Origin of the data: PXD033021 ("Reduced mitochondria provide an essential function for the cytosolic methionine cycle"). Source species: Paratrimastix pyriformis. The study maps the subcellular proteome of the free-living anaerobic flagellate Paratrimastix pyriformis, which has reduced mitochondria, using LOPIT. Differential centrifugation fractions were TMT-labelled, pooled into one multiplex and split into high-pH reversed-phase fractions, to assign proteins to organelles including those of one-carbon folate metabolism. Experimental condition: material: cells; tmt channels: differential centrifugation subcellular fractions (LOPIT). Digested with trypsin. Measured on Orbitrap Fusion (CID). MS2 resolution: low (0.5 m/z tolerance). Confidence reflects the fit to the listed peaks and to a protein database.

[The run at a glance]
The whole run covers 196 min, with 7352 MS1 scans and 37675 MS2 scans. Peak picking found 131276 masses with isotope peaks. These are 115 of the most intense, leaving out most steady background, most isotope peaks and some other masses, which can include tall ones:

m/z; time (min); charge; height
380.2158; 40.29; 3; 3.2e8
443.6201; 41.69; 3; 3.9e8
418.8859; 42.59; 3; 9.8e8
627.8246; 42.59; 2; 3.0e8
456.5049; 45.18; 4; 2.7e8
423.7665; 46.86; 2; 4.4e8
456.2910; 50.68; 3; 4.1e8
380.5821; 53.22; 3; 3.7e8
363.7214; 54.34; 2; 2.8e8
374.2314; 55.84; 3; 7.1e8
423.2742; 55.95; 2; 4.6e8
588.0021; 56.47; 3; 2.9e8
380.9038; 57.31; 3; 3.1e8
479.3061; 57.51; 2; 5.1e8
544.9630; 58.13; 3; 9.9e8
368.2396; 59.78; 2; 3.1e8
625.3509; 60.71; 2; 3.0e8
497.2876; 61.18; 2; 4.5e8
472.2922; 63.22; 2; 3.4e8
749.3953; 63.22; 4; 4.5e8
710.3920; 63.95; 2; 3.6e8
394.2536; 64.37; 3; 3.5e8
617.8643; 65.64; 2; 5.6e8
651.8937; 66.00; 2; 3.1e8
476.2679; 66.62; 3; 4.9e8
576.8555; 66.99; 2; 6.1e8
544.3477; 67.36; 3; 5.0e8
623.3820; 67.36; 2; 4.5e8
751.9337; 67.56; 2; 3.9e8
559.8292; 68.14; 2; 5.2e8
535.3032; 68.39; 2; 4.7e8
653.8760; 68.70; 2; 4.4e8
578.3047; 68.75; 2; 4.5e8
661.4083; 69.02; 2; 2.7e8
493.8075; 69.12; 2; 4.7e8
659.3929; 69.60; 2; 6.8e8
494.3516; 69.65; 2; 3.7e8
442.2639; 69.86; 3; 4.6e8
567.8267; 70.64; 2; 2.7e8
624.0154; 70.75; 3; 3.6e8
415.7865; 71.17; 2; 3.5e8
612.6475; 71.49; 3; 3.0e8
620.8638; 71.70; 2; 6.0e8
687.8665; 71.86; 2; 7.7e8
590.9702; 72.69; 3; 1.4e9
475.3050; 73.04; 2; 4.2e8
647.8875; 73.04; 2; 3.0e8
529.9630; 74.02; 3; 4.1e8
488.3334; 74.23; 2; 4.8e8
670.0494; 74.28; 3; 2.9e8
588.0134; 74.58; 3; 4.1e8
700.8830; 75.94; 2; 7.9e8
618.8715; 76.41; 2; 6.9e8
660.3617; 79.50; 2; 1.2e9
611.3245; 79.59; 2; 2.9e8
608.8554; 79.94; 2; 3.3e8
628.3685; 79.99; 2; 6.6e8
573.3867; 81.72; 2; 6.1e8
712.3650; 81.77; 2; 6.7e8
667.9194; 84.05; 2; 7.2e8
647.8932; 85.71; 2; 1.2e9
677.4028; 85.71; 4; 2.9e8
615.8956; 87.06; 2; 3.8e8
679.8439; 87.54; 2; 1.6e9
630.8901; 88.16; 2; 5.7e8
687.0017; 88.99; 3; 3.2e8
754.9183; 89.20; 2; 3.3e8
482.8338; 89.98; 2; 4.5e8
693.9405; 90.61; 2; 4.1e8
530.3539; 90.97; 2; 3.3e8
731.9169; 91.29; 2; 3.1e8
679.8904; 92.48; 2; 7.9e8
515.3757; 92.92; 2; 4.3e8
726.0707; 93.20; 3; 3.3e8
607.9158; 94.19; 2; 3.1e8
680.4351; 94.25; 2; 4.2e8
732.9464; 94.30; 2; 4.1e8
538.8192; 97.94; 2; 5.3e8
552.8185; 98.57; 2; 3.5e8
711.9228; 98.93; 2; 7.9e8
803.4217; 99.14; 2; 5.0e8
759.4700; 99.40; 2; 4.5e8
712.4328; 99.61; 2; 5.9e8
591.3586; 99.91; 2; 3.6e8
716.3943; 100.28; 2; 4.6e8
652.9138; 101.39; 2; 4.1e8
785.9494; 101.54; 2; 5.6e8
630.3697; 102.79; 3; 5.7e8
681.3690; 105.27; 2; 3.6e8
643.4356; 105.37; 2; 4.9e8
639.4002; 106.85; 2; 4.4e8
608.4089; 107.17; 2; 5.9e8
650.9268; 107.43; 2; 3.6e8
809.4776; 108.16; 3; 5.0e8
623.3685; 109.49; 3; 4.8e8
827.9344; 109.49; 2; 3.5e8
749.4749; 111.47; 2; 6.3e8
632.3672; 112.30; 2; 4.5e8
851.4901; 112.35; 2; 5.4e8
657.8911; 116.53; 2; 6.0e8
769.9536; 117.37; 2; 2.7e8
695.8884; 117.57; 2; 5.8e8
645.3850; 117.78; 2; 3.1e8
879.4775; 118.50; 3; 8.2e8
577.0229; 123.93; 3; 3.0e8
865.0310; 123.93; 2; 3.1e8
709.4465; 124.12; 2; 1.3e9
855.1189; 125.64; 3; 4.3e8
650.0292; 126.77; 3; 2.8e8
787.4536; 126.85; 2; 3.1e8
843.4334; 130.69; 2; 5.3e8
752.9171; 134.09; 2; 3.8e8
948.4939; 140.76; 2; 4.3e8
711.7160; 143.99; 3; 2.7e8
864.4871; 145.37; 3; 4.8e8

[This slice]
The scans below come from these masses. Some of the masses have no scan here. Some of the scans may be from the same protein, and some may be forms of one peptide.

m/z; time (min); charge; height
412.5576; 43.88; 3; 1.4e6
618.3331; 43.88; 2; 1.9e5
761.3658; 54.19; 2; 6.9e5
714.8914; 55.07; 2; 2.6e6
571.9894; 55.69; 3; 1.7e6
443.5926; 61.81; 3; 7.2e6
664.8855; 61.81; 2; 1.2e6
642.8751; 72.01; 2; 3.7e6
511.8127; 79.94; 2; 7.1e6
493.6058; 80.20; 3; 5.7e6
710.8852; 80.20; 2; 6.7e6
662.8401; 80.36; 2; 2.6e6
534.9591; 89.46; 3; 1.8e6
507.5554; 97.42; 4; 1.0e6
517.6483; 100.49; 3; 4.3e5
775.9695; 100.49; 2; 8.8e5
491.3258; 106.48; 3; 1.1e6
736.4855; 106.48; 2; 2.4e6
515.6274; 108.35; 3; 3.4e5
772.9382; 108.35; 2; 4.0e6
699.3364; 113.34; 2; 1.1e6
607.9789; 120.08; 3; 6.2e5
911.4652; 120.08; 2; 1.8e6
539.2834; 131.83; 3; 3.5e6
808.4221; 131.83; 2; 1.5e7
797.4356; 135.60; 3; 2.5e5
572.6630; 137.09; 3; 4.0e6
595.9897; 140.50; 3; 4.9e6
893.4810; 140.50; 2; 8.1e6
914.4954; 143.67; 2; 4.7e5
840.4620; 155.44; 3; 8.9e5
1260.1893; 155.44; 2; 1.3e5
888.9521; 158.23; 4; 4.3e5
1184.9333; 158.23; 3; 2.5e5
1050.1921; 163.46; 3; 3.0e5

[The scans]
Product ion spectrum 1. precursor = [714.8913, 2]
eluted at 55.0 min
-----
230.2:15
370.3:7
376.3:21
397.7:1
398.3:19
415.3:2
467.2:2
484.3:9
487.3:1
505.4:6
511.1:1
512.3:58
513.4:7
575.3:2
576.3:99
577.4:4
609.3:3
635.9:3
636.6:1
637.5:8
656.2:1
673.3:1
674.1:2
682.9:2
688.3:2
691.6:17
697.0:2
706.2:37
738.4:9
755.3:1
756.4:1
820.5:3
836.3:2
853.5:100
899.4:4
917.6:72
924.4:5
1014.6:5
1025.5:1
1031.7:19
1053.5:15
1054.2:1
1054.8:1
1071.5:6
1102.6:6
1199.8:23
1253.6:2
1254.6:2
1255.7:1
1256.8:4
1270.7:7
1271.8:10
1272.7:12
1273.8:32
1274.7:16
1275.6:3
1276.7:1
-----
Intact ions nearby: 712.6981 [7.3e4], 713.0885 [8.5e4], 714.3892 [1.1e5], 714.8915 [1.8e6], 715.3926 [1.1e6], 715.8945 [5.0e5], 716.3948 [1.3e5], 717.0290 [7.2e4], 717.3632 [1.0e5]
Best candidate: no peptide assigned

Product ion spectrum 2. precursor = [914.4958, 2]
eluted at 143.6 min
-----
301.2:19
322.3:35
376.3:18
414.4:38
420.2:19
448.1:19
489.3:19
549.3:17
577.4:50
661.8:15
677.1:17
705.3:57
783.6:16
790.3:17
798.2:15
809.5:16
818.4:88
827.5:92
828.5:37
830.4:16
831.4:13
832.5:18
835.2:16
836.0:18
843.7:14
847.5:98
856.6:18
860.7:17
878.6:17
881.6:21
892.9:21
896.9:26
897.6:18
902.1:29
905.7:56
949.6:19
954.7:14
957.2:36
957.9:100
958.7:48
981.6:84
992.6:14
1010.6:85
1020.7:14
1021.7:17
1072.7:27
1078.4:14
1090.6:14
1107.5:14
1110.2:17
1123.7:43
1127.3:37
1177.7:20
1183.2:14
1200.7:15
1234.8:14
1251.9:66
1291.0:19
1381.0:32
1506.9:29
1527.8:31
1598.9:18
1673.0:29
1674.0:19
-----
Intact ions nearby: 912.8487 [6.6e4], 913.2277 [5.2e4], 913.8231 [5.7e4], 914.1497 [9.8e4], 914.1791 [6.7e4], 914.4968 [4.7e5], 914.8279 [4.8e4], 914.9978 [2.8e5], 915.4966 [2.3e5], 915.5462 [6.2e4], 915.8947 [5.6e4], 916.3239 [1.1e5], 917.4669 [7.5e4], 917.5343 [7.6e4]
Best candidate: [TMT6plex]-AFEQIYPVLSEFR
Match confidence: near certain, 99%
Runners-up: none
Fragment ions:
- 322.3: y2
- 847.5: y7
- 1010.6: y8
- 1123.7: y9
- 1251.9: y10
- 1381.0: y11
- 1527.8: y12
- 301.2: b1
- 577.4: b3
- 705.3: b4
- 818.4: b5
- 981.6: b6
- 1177.7: b8
- 1506.9: b11
- 992.6: y8-H2O
- 1234.8: y10-NH3
- 420.2: a2
- 549.3: a3
- 905.7: precursor-H2O^2

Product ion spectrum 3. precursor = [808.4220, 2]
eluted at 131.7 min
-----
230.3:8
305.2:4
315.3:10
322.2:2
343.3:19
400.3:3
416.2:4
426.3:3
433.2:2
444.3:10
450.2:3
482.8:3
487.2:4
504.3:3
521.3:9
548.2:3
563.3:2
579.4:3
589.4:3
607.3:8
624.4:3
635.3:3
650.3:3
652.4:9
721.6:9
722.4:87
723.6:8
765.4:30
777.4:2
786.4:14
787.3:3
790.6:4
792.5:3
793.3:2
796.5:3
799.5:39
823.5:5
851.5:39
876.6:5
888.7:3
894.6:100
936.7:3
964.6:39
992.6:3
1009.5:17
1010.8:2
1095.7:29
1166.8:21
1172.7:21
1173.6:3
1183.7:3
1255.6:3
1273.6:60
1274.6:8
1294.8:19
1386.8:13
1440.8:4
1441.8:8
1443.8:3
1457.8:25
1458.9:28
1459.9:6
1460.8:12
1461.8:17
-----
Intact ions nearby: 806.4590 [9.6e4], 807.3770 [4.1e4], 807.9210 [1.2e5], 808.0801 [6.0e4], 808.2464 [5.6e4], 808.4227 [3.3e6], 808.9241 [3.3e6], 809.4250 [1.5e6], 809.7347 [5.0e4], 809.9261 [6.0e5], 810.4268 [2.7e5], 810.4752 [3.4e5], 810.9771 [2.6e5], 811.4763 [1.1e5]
Best candidate: [TMT6plex]-LTYDELMAQFR
Match confidence: near certain, 99%
Runners-up: none
Fragment ions:
- 322.2: y2
- 450.2: y3
- 521.3: y4
- 652.4: y5
- 765.4: y6
- 894.6: y7
- 1009.5: y8
- 1172.7: y9
- 1273.6: y10
- 343.3: b1
- 444.3: b2
- 607.3: b3
- 722.4: b4
- 851.5: b5
- 964.6: b6
- 1095.7: b7
- 1166.8: b8
- 1294.8: b9
- 1441.8: b10
- 305.2: y2-NH3
- 433.2: y3-NH3
- 504.3: y4-NH3
- 635.3: y5-NH3
- 1255.6: y10-H2O
- 426.3: b2-H2O
- 589.4: b3-H2O
- 315.3: a1
- 579.4: a3
- 823.5: a5
- 799.5: precursor-H2O^2
- 723.6: b4 M+1
- 1173.6: y9 M+1
- 1274.6: y10 M+1

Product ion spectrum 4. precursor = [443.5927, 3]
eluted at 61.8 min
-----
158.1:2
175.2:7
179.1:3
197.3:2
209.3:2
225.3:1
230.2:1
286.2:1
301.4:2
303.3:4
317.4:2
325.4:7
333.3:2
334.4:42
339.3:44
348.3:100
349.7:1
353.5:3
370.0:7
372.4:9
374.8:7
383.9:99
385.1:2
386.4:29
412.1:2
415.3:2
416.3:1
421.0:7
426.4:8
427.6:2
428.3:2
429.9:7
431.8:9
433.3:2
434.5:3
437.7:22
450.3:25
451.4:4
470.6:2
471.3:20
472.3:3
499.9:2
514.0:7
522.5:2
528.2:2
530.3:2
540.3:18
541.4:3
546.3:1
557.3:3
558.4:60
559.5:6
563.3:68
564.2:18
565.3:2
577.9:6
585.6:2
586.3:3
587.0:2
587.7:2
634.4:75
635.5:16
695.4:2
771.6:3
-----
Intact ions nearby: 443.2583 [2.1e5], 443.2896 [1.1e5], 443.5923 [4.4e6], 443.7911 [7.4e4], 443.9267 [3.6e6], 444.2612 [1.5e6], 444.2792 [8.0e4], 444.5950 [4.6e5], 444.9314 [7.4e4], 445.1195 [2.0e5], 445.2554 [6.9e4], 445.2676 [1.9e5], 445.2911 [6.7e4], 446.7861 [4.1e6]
Best candidate: [TMT6plex]-AAVSHALFQR
Match confidence: near certain, 99%
Runners-up: none
Fragment ions:
- 175.2: y1
- 303.3: y2
- 450.3: y3
- 563.3: y4
- 634.4: y5
- 771.6: y6
- 386.4: y6^2
- 429.9: y7^2
- 372.4: b2
- 471.3: b3
- 558.4: b4
- 348.3: b5^2
- 383.9: b6^2
- 514.0: b8^2
- 577.9: b9^2
- 433.3: y3-NH3
- 540.3: b4-H2O
- 339.3: b5-H2O^2
- 374.8: b6-H2O^2
- 437.7: precursor-H2O^3
- 451.4: y3 M+1
- 472.3: b3 M+1
- 541.4: b4-H2O M+1
- 559.5: b4 M+1
- 564.2: y4 M+1
- 635.5: y5 M+1

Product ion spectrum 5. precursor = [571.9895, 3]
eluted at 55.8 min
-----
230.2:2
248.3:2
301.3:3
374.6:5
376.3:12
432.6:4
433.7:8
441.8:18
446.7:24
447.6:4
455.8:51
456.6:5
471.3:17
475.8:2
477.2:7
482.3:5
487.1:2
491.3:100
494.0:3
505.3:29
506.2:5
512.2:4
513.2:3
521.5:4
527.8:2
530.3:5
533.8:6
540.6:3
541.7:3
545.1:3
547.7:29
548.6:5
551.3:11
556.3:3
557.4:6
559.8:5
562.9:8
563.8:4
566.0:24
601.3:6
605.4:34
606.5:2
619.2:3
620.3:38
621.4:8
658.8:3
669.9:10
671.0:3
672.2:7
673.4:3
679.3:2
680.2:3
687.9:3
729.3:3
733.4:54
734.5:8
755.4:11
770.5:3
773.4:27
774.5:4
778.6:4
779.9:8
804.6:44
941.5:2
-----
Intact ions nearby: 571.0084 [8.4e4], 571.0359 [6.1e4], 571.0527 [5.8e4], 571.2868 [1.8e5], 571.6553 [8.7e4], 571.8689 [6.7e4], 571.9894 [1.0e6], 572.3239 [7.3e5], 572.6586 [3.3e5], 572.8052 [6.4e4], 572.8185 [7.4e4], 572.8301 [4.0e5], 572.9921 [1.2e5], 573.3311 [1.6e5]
Best candidate: [TMT6plex]-ATQAATHAIDEK[TMT6plex]
Match confidence: near certain, 99%
Runners-up: none
Fragment ions:
- 376.3: y1
- 505.3: y2
- 620.3: y3
- 733.4: y4
- 804.6: y5
- 941.5: y6
- 471.3: y6^2
- 557.4: y8^2
- 301.3: b1
- 530.3: b3
- 601.3: b4
- 773.4: b6
- 455.8: b7^2
- 491.3: b8^2
- 547.7: b9^2
- 605.4: b10^2
- 669.9: b11^2
- 755.4: b6-H2O
- 446.7: b7-H2O^2
- 566.0: precursor-H2O^3
- 506.2: y2 M+1
- 621.4: y3 M+1
- 734.5: y4 M+1
- 774.5: b6 M+1

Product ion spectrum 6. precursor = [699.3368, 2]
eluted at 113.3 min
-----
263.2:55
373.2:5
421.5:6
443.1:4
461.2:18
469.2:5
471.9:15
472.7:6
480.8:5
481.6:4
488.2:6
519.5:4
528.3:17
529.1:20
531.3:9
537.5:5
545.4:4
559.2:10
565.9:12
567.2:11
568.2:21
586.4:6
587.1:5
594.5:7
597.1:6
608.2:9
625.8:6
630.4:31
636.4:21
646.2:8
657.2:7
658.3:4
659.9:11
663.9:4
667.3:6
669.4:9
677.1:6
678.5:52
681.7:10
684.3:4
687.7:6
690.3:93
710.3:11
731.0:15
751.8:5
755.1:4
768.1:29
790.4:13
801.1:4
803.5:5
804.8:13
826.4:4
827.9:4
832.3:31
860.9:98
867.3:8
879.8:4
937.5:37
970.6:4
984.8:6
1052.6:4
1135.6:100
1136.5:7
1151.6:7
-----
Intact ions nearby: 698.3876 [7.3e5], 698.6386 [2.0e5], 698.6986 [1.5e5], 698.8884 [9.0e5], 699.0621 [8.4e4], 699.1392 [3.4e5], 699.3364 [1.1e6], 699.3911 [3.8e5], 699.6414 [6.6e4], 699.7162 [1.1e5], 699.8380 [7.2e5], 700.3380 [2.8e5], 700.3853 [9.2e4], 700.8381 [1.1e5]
Best candidate: [TMT6plex]-DSVVC[Carbamidomethyl]M[Oxidation]PTPF
Match confidence: near certain, 99%
Runners-up: none
Fragment ions:
- 263.2: y2
- 461.2: y4
- 608.2: y5
- 867.3: y7
- 531.3: b3
- 630.4: b4
- 790.4: b5
- 937.5: b6
- 1135.6: b8
- 690.3: precursor-H2O^2
- 1136.5: b8 M+1

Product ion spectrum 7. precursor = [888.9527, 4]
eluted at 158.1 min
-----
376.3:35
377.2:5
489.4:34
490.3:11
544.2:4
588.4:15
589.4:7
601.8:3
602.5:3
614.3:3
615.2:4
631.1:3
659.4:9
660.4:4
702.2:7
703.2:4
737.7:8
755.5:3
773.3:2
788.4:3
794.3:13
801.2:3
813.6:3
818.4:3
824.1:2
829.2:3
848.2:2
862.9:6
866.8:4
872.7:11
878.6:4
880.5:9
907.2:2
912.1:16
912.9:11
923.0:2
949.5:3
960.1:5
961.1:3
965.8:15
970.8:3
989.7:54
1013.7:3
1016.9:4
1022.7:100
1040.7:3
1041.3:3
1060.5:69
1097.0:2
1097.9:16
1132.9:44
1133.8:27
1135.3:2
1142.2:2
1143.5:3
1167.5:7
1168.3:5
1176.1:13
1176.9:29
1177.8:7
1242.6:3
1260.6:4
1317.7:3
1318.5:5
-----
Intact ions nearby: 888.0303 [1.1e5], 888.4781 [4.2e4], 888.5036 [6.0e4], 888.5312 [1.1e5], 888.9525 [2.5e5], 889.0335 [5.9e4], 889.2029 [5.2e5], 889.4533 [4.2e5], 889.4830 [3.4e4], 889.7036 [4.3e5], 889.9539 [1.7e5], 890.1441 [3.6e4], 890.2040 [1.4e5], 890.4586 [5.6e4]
Best candidate: [TMT6plex]-TYEMADGFTEVIHVPC[Carbamidomethyl]LASPADMEAVLK[TMT6plex]
Match confidence: near certain, 99%
Runners-up: none
Fragment ions:
- 376.3: y1
- 489.4: y2
- 588.4: y3
- 659.4: y4
- 912.1: b14^2
- 1132.9: b18^2
- 1176.1: b19^2
- 1317.7: b22^2
- 377.2: y1 M+1
- 490.3: y2 M+1
- 589.4: y3 M+1
- 660.4: y4 M+1

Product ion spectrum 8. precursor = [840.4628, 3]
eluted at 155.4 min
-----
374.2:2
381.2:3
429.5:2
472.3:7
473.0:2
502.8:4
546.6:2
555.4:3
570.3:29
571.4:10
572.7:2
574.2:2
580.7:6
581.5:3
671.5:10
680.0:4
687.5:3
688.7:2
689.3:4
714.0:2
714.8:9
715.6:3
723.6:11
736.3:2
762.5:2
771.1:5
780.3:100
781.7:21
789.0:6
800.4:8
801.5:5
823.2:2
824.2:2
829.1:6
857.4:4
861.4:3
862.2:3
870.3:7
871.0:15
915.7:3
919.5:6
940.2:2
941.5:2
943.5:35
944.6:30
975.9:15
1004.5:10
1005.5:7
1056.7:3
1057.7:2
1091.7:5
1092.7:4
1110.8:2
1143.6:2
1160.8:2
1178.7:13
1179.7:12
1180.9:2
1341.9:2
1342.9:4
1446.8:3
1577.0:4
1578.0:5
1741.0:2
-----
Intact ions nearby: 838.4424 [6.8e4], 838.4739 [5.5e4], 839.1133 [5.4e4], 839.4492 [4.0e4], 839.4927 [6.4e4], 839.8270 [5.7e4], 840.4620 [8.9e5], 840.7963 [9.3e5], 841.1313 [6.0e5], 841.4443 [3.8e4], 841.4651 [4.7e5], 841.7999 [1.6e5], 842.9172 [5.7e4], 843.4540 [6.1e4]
Best candidate: [TMT6plex]-TAGDLLGFSSPTSIYPLPGLQR
Match confidence: near certain, 99%
Runners-up: none
Fragment ions:
- 570.3: y5
- 780.3: y7
- 943.5: y8
- 472.3: y8^2
- 1056.7: y9
- 1341.9: y12
- 671.5: y12^2
- 714.8: y13^2
- 687.5: b5
- 800.4: b6
- 857.4: b7
- 1004.5: b8
- 1091.7: b9
- 1178.7: b10
- 1577.0: b14
- 789.0: b14^2
- 975.9: b17^2
- 680.0: b12-H2O^2
- 723.6: b13-H2O^2
- 571.4: y5 M+1
- 1005.5: b8 M+1
- 1057.7: y9 M+1
- 1092.7: b9 M+1

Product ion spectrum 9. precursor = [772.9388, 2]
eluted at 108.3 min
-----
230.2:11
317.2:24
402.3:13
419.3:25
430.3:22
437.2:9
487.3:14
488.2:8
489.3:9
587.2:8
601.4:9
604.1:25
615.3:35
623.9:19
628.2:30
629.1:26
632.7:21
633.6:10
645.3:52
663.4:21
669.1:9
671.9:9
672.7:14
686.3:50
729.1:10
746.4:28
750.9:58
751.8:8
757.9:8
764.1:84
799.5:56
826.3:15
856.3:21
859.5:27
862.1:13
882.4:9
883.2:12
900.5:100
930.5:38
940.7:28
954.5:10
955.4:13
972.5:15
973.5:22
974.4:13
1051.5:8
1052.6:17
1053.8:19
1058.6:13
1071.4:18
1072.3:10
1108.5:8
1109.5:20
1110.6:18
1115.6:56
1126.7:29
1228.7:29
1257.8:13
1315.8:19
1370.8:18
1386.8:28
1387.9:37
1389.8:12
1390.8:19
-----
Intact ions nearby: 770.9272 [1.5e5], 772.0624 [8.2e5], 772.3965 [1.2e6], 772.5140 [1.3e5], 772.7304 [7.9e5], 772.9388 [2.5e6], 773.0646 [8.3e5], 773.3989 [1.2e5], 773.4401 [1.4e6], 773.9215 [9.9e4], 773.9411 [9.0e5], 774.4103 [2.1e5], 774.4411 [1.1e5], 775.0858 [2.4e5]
Best candidate: [TMT6plex]-SLGQALTPEMLR
Match confidence: near certain, 99%
Runners-up: none
Fragment ions:
- 419.3: y3
- 645.3: y5
- 746.4: y6
- 859.5: y7
- 930.5: y8
- 1058.6: y9
- 1115.6: y10
- 1228.7: y11
- 317.2: b1
- 430.3: b2
- 487.3: b3
- 686.3: b5
- 799.5: b6
- 900.5: b7
- 1126.7: b9
- 1257.8: b10
- 1370.8: b11
- 402.3: a2
- 615.3: b4 or y11^2
- 764.1: precursor-H2O^2

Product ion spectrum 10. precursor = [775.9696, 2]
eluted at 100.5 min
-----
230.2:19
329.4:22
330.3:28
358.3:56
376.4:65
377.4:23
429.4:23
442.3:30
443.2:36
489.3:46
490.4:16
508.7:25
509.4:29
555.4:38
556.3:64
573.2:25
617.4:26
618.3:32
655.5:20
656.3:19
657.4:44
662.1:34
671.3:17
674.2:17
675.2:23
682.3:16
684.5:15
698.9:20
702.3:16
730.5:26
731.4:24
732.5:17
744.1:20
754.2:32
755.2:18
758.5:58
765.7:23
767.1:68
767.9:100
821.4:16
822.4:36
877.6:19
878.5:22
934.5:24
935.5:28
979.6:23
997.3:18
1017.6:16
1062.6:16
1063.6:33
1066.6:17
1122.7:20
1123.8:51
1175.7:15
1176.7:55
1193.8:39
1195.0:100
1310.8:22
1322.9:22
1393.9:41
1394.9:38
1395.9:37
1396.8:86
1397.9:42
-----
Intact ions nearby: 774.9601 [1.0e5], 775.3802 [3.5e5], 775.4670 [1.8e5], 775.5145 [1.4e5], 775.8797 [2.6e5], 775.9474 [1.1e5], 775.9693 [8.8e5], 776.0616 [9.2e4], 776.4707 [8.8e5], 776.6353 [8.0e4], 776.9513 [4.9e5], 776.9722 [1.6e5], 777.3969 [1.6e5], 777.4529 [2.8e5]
Best candidate: [TMT6plex]-QAGSTFLQLK[TMT6plex]
Match confidence: near certain, 99%
Runners-up: none
Fragment ions:
- 376.4: y1
- 489.3: y2
- 617.4: y3
- 730.5: y4
- 877.6: y5
- 1122.7: y8
- 1193.8: y9
- 358.3: b1
- 429.4: b2
- 573.2: b4
- 674.2: b5
- 821.4: b6
- 934.5: b7
- 1062.6: b8
- 1175.7: b9
- 555.4: b4-H2O
- 556.3: b4-NH3
- 330.3: a1
- 767.1: precursor-H2O^2
- 377.4: y1 M+1
- 490.4: y2 M+1

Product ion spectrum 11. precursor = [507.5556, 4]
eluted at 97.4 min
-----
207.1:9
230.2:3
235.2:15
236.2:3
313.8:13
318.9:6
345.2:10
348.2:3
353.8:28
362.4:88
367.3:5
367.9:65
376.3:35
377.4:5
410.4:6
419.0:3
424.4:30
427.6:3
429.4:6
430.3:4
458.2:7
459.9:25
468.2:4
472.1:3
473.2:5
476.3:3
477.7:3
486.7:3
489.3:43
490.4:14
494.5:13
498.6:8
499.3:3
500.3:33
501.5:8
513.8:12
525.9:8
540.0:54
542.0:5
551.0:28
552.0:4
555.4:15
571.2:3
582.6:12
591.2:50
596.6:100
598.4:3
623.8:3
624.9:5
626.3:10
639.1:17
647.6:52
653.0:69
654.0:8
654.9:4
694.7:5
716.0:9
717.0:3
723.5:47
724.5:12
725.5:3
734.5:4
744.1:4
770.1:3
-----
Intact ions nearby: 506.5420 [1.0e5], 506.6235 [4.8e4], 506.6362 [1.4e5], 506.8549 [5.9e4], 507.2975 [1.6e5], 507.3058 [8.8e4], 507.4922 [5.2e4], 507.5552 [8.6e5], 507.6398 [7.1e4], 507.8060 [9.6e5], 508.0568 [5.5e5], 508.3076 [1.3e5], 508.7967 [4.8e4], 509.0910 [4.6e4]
Best candidate: [TMT6plex]-AGAAPHLAC[Carbamidomethyl]LIPHIK[TMT6plex]
Match confidence: near certain, 99%
Runners-up: none
Fragment ions:
- 376.3: y1
- 489.3: y2
- 626.3: y3
- 313.8: y3^2
- 723.5: y4
- 362.4: y4^2
- 555.4: y7^2
- 591.2: y8^2
- 647.6: y9^2
- 716.0: y10^2
- 429.4: b3
- 500.3: b4
- 734.5: b6
- 367.9: b6^2
- 424.4: b7^2
- 459.9: b8^2
- 540.0: b9^2
- 596.6: b10^2
- 653.0: b11^2
- 513.8: b13^3
- 377.4: y1 M+1
- 490.4: y2 M+1
- 724.5: y4 M+1

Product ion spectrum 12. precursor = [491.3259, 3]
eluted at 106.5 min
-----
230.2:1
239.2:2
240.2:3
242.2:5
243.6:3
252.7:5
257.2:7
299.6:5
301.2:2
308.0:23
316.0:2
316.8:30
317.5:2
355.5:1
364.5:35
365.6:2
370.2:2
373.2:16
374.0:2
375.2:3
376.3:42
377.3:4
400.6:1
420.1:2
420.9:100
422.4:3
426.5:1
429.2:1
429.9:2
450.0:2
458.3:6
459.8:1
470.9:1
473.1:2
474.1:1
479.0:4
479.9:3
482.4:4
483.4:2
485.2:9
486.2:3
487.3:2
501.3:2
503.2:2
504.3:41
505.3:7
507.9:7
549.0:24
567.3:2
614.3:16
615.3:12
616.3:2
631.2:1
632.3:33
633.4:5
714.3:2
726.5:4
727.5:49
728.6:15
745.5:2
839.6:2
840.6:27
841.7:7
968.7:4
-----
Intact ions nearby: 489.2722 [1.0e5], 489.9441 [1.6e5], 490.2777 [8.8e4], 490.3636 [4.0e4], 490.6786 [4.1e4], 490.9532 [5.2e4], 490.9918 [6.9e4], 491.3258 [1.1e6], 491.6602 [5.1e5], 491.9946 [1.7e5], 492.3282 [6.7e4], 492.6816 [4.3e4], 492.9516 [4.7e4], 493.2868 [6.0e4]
Best candidate: [TMT6plex]-AVTLLIQQK[TMT6plex]
Match confidence: near certain, 99%
Runners-up: none
Fragment ions:
- 376.3: y1
- 504.3: y2
- 252.7: y2^2
- 632.3: y3
- 316.8: y3^2
- 745.5: y4
- 373.2: y4^2
- 429.9: y5^2
- 501.3: b3
- 614.3: b4
- 308.0: b4^2
- 727.5: b5
- 364.5: b5^2
- 840.6: b6
- 420.9: b6^2
- 968.7: b7
- 549.0: b8^2
- 377.3: y1 M+1
- 505.3: y2 M+1
- 633.4: y3 M+1
- 728.6: b5 M+1
- 841.7: b6 M+1

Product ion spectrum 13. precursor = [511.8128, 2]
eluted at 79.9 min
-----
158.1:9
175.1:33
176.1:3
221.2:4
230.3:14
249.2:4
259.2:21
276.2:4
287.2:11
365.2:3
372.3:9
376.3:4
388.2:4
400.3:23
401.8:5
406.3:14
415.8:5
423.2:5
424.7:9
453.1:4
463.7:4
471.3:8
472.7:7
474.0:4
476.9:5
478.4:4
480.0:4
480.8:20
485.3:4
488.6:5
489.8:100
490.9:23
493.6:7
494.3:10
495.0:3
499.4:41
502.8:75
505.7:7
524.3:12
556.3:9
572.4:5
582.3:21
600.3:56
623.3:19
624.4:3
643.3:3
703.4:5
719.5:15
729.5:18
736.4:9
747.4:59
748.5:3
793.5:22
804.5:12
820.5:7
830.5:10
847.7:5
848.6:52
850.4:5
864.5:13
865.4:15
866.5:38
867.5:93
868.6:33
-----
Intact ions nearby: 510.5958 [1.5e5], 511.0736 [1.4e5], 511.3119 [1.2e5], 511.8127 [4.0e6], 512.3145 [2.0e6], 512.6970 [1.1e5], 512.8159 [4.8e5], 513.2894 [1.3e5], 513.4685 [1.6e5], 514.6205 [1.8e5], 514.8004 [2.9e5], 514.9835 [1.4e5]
Best candidate: [TMT6plex]-GLVTFTR
Match confidence: very likely, 95%
Runners-up: none
Fragment ions:
- 175.1: y1
- 276.2: y2
- 423.2: y3
- 524.3: y4
- 623.3: y5
- 736.4: y6
- 287.2: b1
- 400.3: b2
- 499.4: b3
- 600.3: b4
- 747.4: b5
- 848.6: b6
- 158.1: y1-NH3
- 406.3: y3-NH3
- 582.3: b4-H2O
- 729.5: b5-H2O
- 830.5: b6-H2O
- 259.2: a1
- 372.3: a2
- 471.3: a3
- 572.4: a4
- 820.5: a6
- 502.8: precursor-H2O^2
- 624.4: y5 M+1
- 748.5: b5 M+1

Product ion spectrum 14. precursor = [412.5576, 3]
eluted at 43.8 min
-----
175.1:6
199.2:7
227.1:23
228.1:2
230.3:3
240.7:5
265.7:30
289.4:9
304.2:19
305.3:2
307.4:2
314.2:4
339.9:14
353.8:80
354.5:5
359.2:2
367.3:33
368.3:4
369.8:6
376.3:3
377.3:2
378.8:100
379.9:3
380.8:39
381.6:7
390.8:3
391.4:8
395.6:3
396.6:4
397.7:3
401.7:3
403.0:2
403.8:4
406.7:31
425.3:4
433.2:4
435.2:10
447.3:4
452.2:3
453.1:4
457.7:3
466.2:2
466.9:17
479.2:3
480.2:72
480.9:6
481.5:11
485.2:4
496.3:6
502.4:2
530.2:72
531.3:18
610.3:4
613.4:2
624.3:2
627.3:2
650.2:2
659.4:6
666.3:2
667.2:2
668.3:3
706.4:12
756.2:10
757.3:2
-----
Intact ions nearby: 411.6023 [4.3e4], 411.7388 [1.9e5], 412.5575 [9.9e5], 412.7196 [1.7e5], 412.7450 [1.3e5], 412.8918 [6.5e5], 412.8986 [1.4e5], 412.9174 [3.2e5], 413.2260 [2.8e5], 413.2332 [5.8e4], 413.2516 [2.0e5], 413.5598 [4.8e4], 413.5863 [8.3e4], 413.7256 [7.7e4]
Best candidate: [TMT6plex]-HLPEPEER
Match confidence: near certain, 99%
Runners-up: none
Fragment ions:
- 175.1: y1
- 304.2: y2
- 433.2: y3
- 530.2: y4
- 265.7: y4^2
- 659.4: y5
- 756.2: y6
- 378.8: y6^2
- 435.2: y7^2
- 367.3: b1
- 480.2: b2
- 289.4: b3^2
- 706.4: b4
- 353.8: b4^2
- 466.9: b6^2
- 406.7: precursor-H2O^3
- 368.3: b1 M+1
- 757.3: y6 M+1

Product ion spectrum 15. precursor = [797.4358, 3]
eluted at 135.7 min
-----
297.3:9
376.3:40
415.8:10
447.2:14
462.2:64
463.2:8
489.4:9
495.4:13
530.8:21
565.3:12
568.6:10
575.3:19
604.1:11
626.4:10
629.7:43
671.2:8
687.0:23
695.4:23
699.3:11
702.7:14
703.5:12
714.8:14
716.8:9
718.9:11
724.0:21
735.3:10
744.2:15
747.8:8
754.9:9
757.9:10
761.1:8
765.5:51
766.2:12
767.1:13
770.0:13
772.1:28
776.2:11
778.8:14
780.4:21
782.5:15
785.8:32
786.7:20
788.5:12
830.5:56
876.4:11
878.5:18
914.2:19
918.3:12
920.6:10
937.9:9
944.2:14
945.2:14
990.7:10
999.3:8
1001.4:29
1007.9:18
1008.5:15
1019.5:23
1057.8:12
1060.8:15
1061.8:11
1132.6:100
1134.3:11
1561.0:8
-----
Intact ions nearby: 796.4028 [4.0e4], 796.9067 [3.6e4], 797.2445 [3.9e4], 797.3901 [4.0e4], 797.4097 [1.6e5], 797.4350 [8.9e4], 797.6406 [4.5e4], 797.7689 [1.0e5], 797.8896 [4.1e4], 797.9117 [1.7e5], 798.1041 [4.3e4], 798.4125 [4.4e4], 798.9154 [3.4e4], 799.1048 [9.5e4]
Best candidate: [TMT6plex]-LM[Oxidation]VITDAASEIGNPEDIK[TMT6plex]
Match confidence: near certain, 99%
Runners-up: none
Fragment ions:
- 376.3: y1
- 489.4: y2
- 830.5: y5
- 415.8: y5^2
- 1001.4: y7
- 1060.8: b8
- 695.4: b11^2
- 724.0: b12^2
- 1561.0: b13
- 1008.5: b17^2
- 565.3: b9-H2O^2
- 629.7: b10-H2O^2
- 772.1: b13-H2O^2
- 999.3: b17-H2O^2
- 462.2: a2
- 1061.8: b8 M+1

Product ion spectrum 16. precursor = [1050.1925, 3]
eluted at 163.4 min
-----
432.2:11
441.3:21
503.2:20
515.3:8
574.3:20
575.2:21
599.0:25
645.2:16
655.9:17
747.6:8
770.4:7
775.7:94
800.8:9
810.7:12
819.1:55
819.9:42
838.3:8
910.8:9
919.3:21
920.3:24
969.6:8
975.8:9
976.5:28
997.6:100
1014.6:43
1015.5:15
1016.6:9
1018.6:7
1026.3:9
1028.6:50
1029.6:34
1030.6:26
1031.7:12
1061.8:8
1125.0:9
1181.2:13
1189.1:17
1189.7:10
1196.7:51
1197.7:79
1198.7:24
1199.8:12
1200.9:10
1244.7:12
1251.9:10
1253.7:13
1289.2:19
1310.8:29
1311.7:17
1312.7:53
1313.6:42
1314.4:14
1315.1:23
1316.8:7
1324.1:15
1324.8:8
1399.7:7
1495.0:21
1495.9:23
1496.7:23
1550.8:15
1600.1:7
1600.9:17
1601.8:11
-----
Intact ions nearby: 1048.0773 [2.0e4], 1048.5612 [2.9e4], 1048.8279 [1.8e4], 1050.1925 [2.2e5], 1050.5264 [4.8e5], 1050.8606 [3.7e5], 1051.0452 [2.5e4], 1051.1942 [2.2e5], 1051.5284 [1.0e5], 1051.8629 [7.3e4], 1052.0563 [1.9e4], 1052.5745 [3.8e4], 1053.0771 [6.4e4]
Best candidate: [Acetyl]-MEEAAAQQLGQLSISPAANPAPENLAESLR
Match confidence: near certain, 99%
Runners-up: none
Fragment ions:
- 575.2: y5
- 1028.6: y9
- 1196.7: y11
- 599.0: y11^2
- 1310.8: y12
- 655.9: y12^2
- 775.7: y15^2
- 819.1: y16^2
- 919.3: y18^2
- 975.8: y19^2
- 1125.0: y22^2
- 1189.1: y23^2
- 1324.1: y26^2
- 432.2: b3
- 503.2: b4
- 574.3: b5
- 645.2: b6
- 1014.6: b9
- 1312.7: b12
- 1399.7: b13
- 920.3: b18^2
- 1314.4: b26-H2O^2
- 1015.5: b9 M+1
- 1029.6: y9 M+1
- 1311.7: y12 M+1
- 1313.6: b12 M+1

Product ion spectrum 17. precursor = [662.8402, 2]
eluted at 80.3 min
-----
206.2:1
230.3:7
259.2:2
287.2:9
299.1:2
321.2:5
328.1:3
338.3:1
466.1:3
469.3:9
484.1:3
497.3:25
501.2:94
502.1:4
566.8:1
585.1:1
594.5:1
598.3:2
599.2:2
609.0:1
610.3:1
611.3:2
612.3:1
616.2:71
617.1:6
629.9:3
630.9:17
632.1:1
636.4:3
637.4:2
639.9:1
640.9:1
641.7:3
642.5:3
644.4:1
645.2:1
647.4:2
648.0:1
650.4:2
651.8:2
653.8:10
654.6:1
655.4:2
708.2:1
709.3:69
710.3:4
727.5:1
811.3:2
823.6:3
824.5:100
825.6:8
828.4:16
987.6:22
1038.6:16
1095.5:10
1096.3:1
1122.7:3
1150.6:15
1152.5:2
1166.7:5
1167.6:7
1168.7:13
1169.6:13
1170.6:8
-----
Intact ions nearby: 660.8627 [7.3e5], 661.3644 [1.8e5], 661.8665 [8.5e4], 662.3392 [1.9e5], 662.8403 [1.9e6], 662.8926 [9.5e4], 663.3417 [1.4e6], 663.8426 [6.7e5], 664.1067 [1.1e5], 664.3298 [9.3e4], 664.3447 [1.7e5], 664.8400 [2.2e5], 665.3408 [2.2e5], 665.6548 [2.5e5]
Best candidate: [TMT6plex]-GPLPDDYYR
Match confidence: near certain, 99%
Runners-up: none
Fragment ions:
- 501.2: y3
- 616.2: y4
- 828.4: y6
- 1038.6: y8
- 287.2: b1
- 497.3: b3
- 709.3: b5
- 824.5: b6
- 987.6: b7
- 1150.6: b8
- 321.2: y2-NH3
- 811.3: y6-NH3
- 259.2: a1
- 469.3: a3
- 1122.7: a8
- 653.8: precursor-H2O^2
- 502.1: y3 M+1
- 617.1: y4 M+1
- 710.3: b5 M+1
- 825.6: b6 M+1

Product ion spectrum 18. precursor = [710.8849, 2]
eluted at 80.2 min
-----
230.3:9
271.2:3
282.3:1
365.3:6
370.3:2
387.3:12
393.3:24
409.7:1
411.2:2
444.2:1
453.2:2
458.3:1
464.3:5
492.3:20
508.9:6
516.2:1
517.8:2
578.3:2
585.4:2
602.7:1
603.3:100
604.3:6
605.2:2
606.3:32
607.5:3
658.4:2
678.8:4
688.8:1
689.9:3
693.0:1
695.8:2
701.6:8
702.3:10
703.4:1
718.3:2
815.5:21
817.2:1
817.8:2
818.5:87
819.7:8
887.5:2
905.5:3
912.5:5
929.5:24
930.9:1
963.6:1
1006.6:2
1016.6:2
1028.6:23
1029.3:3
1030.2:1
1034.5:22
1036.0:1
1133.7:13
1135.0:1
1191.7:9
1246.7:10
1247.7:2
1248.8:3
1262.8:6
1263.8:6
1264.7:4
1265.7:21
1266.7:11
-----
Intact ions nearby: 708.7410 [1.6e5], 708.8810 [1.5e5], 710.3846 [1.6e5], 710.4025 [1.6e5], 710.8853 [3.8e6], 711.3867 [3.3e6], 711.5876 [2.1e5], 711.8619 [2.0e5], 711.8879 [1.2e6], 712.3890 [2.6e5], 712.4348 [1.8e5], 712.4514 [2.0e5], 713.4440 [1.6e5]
Best candidate: [TMT6plex]-YVNPDSEVLR
Match confidence: near certain, 99%
Runners-up: none
Fragment ions:
- 387.3: y3
- 603.3: y5
- 815.5: y7
- 929.5: y8
- 1028.6: y9
- 393.3: b1
- 492.3: b2
- 606.3: b3
- 818.5: b5
- 905.5: b6
- 1034.5: b7
- 1133.7: b8
- 1246.7: b9
- 271.2: y2-NH3
- 912.5: y8-NH3
- 365.3: a1
- 464.3: a2
- 1006.6: a7
- 604.3: y5 M+1
- 607.5: b3 M+1
- 819.7: b5 M+1
- 1247.7: b9 M+1

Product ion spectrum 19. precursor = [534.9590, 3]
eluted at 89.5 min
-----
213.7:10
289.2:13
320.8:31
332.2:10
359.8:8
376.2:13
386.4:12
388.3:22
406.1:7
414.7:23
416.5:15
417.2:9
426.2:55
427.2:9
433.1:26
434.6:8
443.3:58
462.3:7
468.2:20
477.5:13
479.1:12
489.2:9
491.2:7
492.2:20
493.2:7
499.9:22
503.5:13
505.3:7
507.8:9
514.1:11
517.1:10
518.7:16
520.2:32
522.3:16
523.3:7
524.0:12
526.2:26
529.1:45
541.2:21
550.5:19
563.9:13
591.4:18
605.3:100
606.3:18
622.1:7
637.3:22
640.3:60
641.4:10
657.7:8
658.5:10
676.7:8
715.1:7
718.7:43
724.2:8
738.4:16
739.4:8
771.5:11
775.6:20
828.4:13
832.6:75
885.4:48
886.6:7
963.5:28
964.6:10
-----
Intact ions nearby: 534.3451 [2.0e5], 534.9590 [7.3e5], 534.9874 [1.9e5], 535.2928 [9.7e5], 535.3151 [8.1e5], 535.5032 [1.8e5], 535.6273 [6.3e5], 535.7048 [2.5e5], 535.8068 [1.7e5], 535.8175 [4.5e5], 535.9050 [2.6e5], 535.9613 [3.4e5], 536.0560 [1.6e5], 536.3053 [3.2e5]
Best candidate: [TMT6plex]-VYIIGGMVDHNR
Match confidence: near certain, 99%
Runners-up: none
Fragment ions:
- 289.2: y2
- 426.2: y3
- 213.7: y3^2
- 541.2: y4
- 640.3: y5
- 320.8: y5^2
- 386.4: y6^2
- 828.4: y7
- 414.7: y7^2
- 885.4: y8
- 443.3: y8^2
- 499.9: y9^2
- 492.2: b2
- 605.3: b3
- 718.7: b4
- 359.8: b4^2
- 775.6: b5
- 832.6: b6
- 963.5: b7
- 657.7: b10^2
- 715.1: b11^2
- 529.1: precursor-H2O^3
- 427.2: y3 M+1
- 493.2: b2 M+1
- 606.3: b3 M+1
- 641.4: y5 M+1
- 886.6: y8 M+1
- 964.6: b7 M+1

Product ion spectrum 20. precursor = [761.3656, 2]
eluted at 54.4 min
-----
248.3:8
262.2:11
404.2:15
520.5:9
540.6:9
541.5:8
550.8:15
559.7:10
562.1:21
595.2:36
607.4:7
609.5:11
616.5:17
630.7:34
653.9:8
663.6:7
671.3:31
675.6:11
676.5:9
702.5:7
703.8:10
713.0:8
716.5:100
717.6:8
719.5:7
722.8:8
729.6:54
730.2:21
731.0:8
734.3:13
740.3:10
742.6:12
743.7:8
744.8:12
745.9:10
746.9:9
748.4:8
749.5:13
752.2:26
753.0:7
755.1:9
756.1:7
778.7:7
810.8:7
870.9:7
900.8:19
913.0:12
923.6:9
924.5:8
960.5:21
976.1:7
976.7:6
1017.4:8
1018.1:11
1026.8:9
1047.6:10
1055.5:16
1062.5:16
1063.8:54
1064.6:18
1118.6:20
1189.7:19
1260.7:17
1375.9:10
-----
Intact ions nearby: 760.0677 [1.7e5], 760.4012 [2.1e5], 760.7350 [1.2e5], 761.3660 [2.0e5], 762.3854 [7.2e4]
Best candidate: [TMT6plex]-QETEAATSAAADQ
Match confidence: near certain, 99%
Runners-up: none
Fragment ions:
- 262.2: y2
- 404.2: y4
- 562.1: y6
- 734.3: y8
- 960.5: b7
- 1047.6: b8
- 1118.6: b9
- 1189.7: b10
- 1260.7: b11
- 1375.9: b12
- 1017.4: y11-H2O
- 752.2: precursor-H2O^2

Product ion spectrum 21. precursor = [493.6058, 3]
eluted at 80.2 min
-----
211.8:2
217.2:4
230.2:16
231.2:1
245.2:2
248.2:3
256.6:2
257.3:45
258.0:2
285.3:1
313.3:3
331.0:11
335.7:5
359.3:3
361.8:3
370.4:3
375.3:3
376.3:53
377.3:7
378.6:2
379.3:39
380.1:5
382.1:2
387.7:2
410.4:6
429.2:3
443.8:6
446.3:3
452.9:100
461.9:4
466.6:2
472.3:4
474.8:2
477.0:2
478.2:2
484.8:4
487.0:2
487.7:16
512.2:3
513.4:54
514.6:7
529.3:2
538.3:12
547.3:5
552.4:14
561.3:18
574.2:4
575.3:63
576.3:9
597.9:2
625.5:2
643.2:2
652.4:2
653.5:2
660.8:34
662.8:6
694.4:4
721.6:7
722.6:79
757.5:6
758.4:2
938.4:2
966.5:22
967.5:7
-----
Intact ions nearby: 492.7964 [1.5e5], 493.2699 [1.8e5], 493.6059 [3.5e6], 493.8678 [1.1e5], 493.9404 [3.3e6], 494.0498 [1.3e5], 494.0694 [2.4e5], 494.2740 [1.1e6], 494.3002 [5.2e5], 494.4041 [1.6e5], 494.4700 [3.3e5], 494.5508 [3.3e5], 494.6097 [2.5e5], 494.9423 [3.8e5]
Best candidate: [TMT6plex]-ESEFPFHK[TMT6plex]
Match confidence: near certain, 99%
Runners-up: none
Fragment ions:
- 376.3: y1
- 513.4: y2
- 257.3: y2^2
- 331.0: y3^2
- 757.5: y4
- 379.3: y4^2
- 452.9: y5^2
- 561.3: y7^2
- 446.3: b2
- 575.3: b3
- 361.8: b4^2
- 410.4: b5^2
- 966.5: b6
- 552.4: b7^2
- 474.8: b6-H2O^2
- 547.3: a3
- 487.7: precursor-H2O^3
- 377.3: y1 M+1
- 514.6: y2 M+1
- 576.3: b3 M+1
- 758.4: y4 M+1
- 967.5: b6 M+1

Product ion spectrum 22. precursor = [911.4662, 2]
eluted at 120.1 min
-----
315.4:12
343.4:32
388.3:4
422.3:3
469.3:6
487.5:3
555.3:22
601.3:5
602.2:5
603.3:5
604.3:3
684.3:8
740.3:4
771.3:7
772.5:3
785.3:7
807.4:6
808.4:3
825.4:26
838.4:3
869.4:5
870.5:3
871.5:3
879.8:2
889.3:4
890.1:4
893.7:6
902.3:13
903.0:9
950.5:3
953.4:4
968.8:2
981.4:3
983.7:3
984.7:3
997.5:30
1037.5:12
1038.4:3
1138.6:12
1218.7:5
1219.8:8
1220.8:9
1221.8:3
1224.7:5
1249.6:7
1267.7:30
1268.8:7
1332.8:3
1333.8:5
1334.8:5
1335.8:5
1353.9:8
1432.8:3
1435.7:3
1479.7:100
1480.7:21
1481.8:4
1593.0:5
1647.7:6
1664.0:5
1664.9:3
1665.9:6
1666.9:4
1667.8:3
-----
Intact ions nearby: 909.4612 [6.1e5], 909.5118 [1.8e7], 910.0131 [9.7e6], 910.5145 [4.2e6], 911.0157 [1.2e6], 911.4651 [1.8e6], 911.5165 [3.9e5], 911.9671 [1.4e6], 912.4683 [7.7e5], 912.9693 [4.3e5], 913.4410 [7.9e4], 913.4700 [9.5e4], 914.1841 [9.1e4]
Best candidate: [TMT6plex]-IPDETPDQVEFFR
Match confidence: near certain, 99%
Runners-up: none
Fragment ions:
- 469.3: y3
- 825.4: y6
- 1037.5: y8
- 1138.6: y9
- 1267.7: y10
- 1479.7: y12
- 343.4: b1
- 555.3: b3
- 684.3: b4
- 785.3: b5
- 997.5: b7
- 1224.7: b9
- 1353.9: b10
- 1647.7: b12
- 807.4: y6-H2O
- 1249.6: y10-H2O
- 422.3: b2-H2O
- 315.4: a1
- 902.3: precursor-H2O^2
- 1038.4: y8 M+1
- 1268.8: y10 M+1
- 1480.7: y12 M+1

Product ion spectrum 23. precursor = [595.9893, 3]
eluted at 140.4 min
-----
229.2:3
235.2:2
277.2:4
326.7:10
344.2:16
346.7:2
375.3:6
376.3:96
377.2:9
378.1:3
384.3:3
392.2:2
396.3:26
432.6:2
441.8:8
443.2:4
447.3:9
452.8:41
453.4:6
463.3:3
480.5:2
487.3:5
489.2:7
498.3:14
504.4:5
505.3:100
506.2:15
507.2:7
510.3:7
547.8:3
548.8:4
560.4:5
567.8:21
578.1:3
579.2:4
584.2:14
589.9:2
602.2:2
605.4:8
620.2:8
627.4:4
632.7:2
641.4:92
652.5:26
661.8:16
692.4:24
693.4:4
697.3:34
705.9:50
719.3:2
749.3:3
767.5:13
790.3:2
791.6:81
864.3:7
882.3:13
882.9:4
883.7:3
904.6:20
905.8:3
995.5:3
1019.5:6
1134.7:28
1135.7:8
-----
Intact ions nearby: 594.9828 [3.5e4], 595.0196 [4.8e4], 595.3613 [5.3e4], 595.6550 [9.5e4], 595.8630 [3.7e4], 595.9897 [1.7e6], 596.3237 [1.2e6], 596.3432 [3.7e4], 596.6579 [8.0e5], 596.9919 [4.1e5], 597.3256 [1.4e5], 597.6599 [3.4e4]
Best candidate: [TMT6plex]-MSMLVLDDFEK[TMT6plex]
Match confidence: near certain, 99%
Runners-up: none
Fragment ions:
- 376.3: y1
- 505.3: y2
- 652.5: y3
- 326.7: y3^2
- 767.5: y4
- 384.3: y4^2
- 882.3: y5
- 441.8: y5^2
- 995.5: y6
- 498.3: y6^2
- 547.8: y7^2
- 579.2: b3
- 692.4: b4
- 791.6: b5
- 396.3: b5^2
- 904.6: b6
- 452.8: b6^2
- 1019.5: b7
- 1134.7: b8
- 567.8: b8^2
- 641.4: b9^2
- 705.9: b10^2
- 487.3: y2-H2O
- 697.3: b10-H2O^2
- 377.2: y1 M+1
- 506.2: y2 M+1
- 693.4: b4 M+1
- 1135.7: b8 M+1

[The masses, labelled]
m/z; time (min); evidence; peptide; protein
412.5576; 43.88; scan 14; [TMT6plex]-HLPEPEER; Protein kinase domain-containing protein (A0ABQ8UM41)
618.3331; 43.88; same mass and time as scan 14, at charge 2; [TMT6plex]-HLPEPEER; Protein kinase domain-containing protein (A0ABQ8UM41)
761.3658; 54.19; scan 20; [TMT6plex]-QETEAATSAAADQ; 26S proteasome non-ATPase regulatory subunit 12 (A0ABQ8U633)
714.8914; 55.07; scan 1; not assigned; -
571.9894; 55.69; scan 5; [TMT6plex]-ATQAATHAIDEK[TMT6plex]; Protein kinase domain-containing protein (A0ABQ8UM41)
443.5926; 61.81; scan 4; [TMT6plex]-AAVSHALFQR; Vesicle-fusing ATPase (A0ABQ8U9R8)
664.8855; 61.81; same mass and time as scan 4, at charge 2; [TMT6plex]-AAVSHALFQR; Vesicle-fusing ATPase (A0ABQ8U9R8)
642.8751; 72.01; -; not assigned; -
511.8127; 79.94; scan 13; [TMT6plex]-GLVTFTR; 26S proteasome non-ATPase regulatory subunit 12 (A0ABQ8U633)
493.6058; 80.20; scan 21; [TMT6plex]-ESEFPFHK[TMT6plex]; Vesicle-fusing ATPase (A0ABQ8U9R8)
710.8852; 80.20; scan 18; [TMT6plex]-YVNPDSEVLR; X-ray repair cross-complementing protein 5 (A0ABQ8UHH6)
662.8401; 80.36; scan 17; [TMT6plex]-GPLPDDYYR; Protein kinase domain-containing protein (A0ABQ8UM41)
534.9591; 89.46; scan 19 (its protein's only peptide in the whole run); [TMT6plex]-VYIIGGMVDHNR; tRNA (guanine(9)-N(1))-methyltransferase (A0ABQ8UDA8) (rests on one peptide)
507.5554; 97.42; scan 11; [TMT6plex]-AGAAPHLAC[Carbamidomethyl]LIPHIK[TMT6plex]; X-ray repair cross-complementing protein 5 (A0ABQ8UHH6)
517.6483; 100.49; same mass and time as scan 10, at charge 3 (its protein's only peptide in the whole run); [TMT6plex]-QAGSTFLQLK[TMT6plex]; COMM domain-containing protein (A0ABQ8UVB6) (rests on one peptide)
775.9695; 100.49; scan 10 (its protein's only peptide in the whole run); [TMT6plex]-QAGSTFLQLK[TMT6plex]; COMM domain-containing protein (A0ABQ8UVB6) (rests on one peptide)
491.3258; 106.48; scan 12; [TMT6plex]-AVTLLIQQK[TMT6plex]; X-ray repair cross-complementing protein 5 (A0ABQ8UHH6)
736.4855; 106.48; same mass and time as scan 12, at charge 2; [TMT6plex]-AVTLLIQQK[TMT6plex]; X-ray repair cross-complementing protein 5 (A0ABQ8UHH6)
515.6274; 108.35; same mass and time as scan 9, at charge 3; [TMT6plex]-SLGQALTPEMLR; Vesicle-fusing ATPase (A0ABQ8U9R8)
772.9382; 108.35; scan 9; [TMT6plex]-SLGQALTPEMLR; Vesicle-fusing ATPase (A0ABQ8U9R8)
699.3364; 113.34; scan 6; [TMT6plex]-DSVVC[Carbamidomethyl]M[Oxidation]PTPF; Vesicle-fusing ATPase (A0ABQ8U9R8)
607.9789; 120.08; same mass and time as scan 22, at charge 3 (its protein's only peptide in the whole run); [TMT6plex]-IPDETPDQVEFFR; EF-hand domain-containing protein (A0ABQ8UKG3) (rests on one peptide)
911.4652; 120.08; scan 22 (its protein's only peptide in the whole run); [TMT6plex]-IPDETPDQVEFFR; EF-hand domain-containing protein (A0ABQ8UKG3) (rests on one peptide)
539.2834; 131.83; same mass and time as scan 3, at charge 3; [TMT6plex]-LTYDELMAQFR; Vesicle-fusing ATPase (A0ABQ8U9R8)
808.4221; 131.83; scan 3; [TMT6plex]-LTYDELMAQFR; Vesicle-fusing ATPase (A0ABQ8U9R8)
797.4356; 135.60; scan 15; [TMT6plex]-LM[Oxidation]VITDAASEIGNPEDIK[TMT6plex]; X-ray repair cross-complementing protein 5 (A0ABQ8UHH6)
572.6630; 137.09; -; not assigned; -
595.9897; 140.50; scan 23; [TMT6plex]-MSMLVLDDFEK[TMT6plex]; Vesicle-fusing ATPase (A0ABQ8U9R8)
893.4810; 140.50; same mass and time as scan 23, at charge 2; [TMT6plex]-MSMLVLDDFEK[TMT6plex]; Vesicle-fusing ATPase (A0ABQ8U9R8)
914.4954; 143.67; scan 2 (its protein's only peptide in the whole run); [TMT6plex]-AFEQIYPVLSEFR; TATA-box-binding protein (A0ABQ8UV26) (rests on one peptide)
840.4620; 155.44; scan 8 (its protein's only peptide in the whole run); [TMT6plex]-TAGDLLGFSSPTSIYPLPGLQR; Formate transporter (A0ABQ8UFT4) (rests on one peptide)
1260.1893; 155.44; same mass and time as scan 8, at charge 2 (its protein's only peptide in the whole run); [TMT6plex]-TAGDLLGFSSPTSIYPLPGLQR; Formate transporter (A0ABQ8UFT4) (rests on one peptide)
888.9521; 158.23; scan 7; [TMT6plex]-TYEMADGFTEVIHVPC[Carbamidomethyl]LASPADMEAVLK[TMT6plex]; Vesicle-fusing ATPase (A0ABQ8U9R8)
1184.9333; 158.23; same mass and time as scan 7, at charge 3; [TMT6plex]-TYEMADGFTEVIHVPC[Carbamidomethyl]LASPADMEAVLK[TMT6plex]; Vesicle-fusing ATPase (A0ABQ8U9R8)
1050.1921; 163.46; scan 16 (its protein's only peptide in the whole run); [Acetyl]-MEEAAAQQLGQLSISPAANPAPENLAESLR; COMM domain-containing protein (A0ABQ8ULJ7) (rests on one peptide)

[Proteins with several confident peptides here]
- Scans 3, 4, 6, 7, 9, 21 and 23: 7 peptides of Vesicle-fusing ATPase (PAPYR_9961, A0ABQ8U9R8). These scans cover residues 55-64, 69-80, 201-208, 241-251, 361-388, 464-474 and 478-487 of its 513 residues.
- Scans 5, 14 and 17: 3 peptides of Protein kinase domain-containing protein (PAPYR_4593, A0ABQ8UM41). These scans cover residues 20-31 and 486-502 of its 591 residues.
- Scans 11, 12, 15 and 18: 4 peptides of X-ray repair cross-complementing protein 5 (PAPYR_6894, A0ABQ8UHH6). These scans cover residues 31-39, 126-143, 539-553 and 656-665 of its 1000 residues.
- Scans 13 and 20: 2 peptides of 26S proteasome non-ATPase regulatory subunit 12 (PAPYR_10374, A0ABQ8U633). These scans cover residues 431-437 and 475-487 of its 487 residues.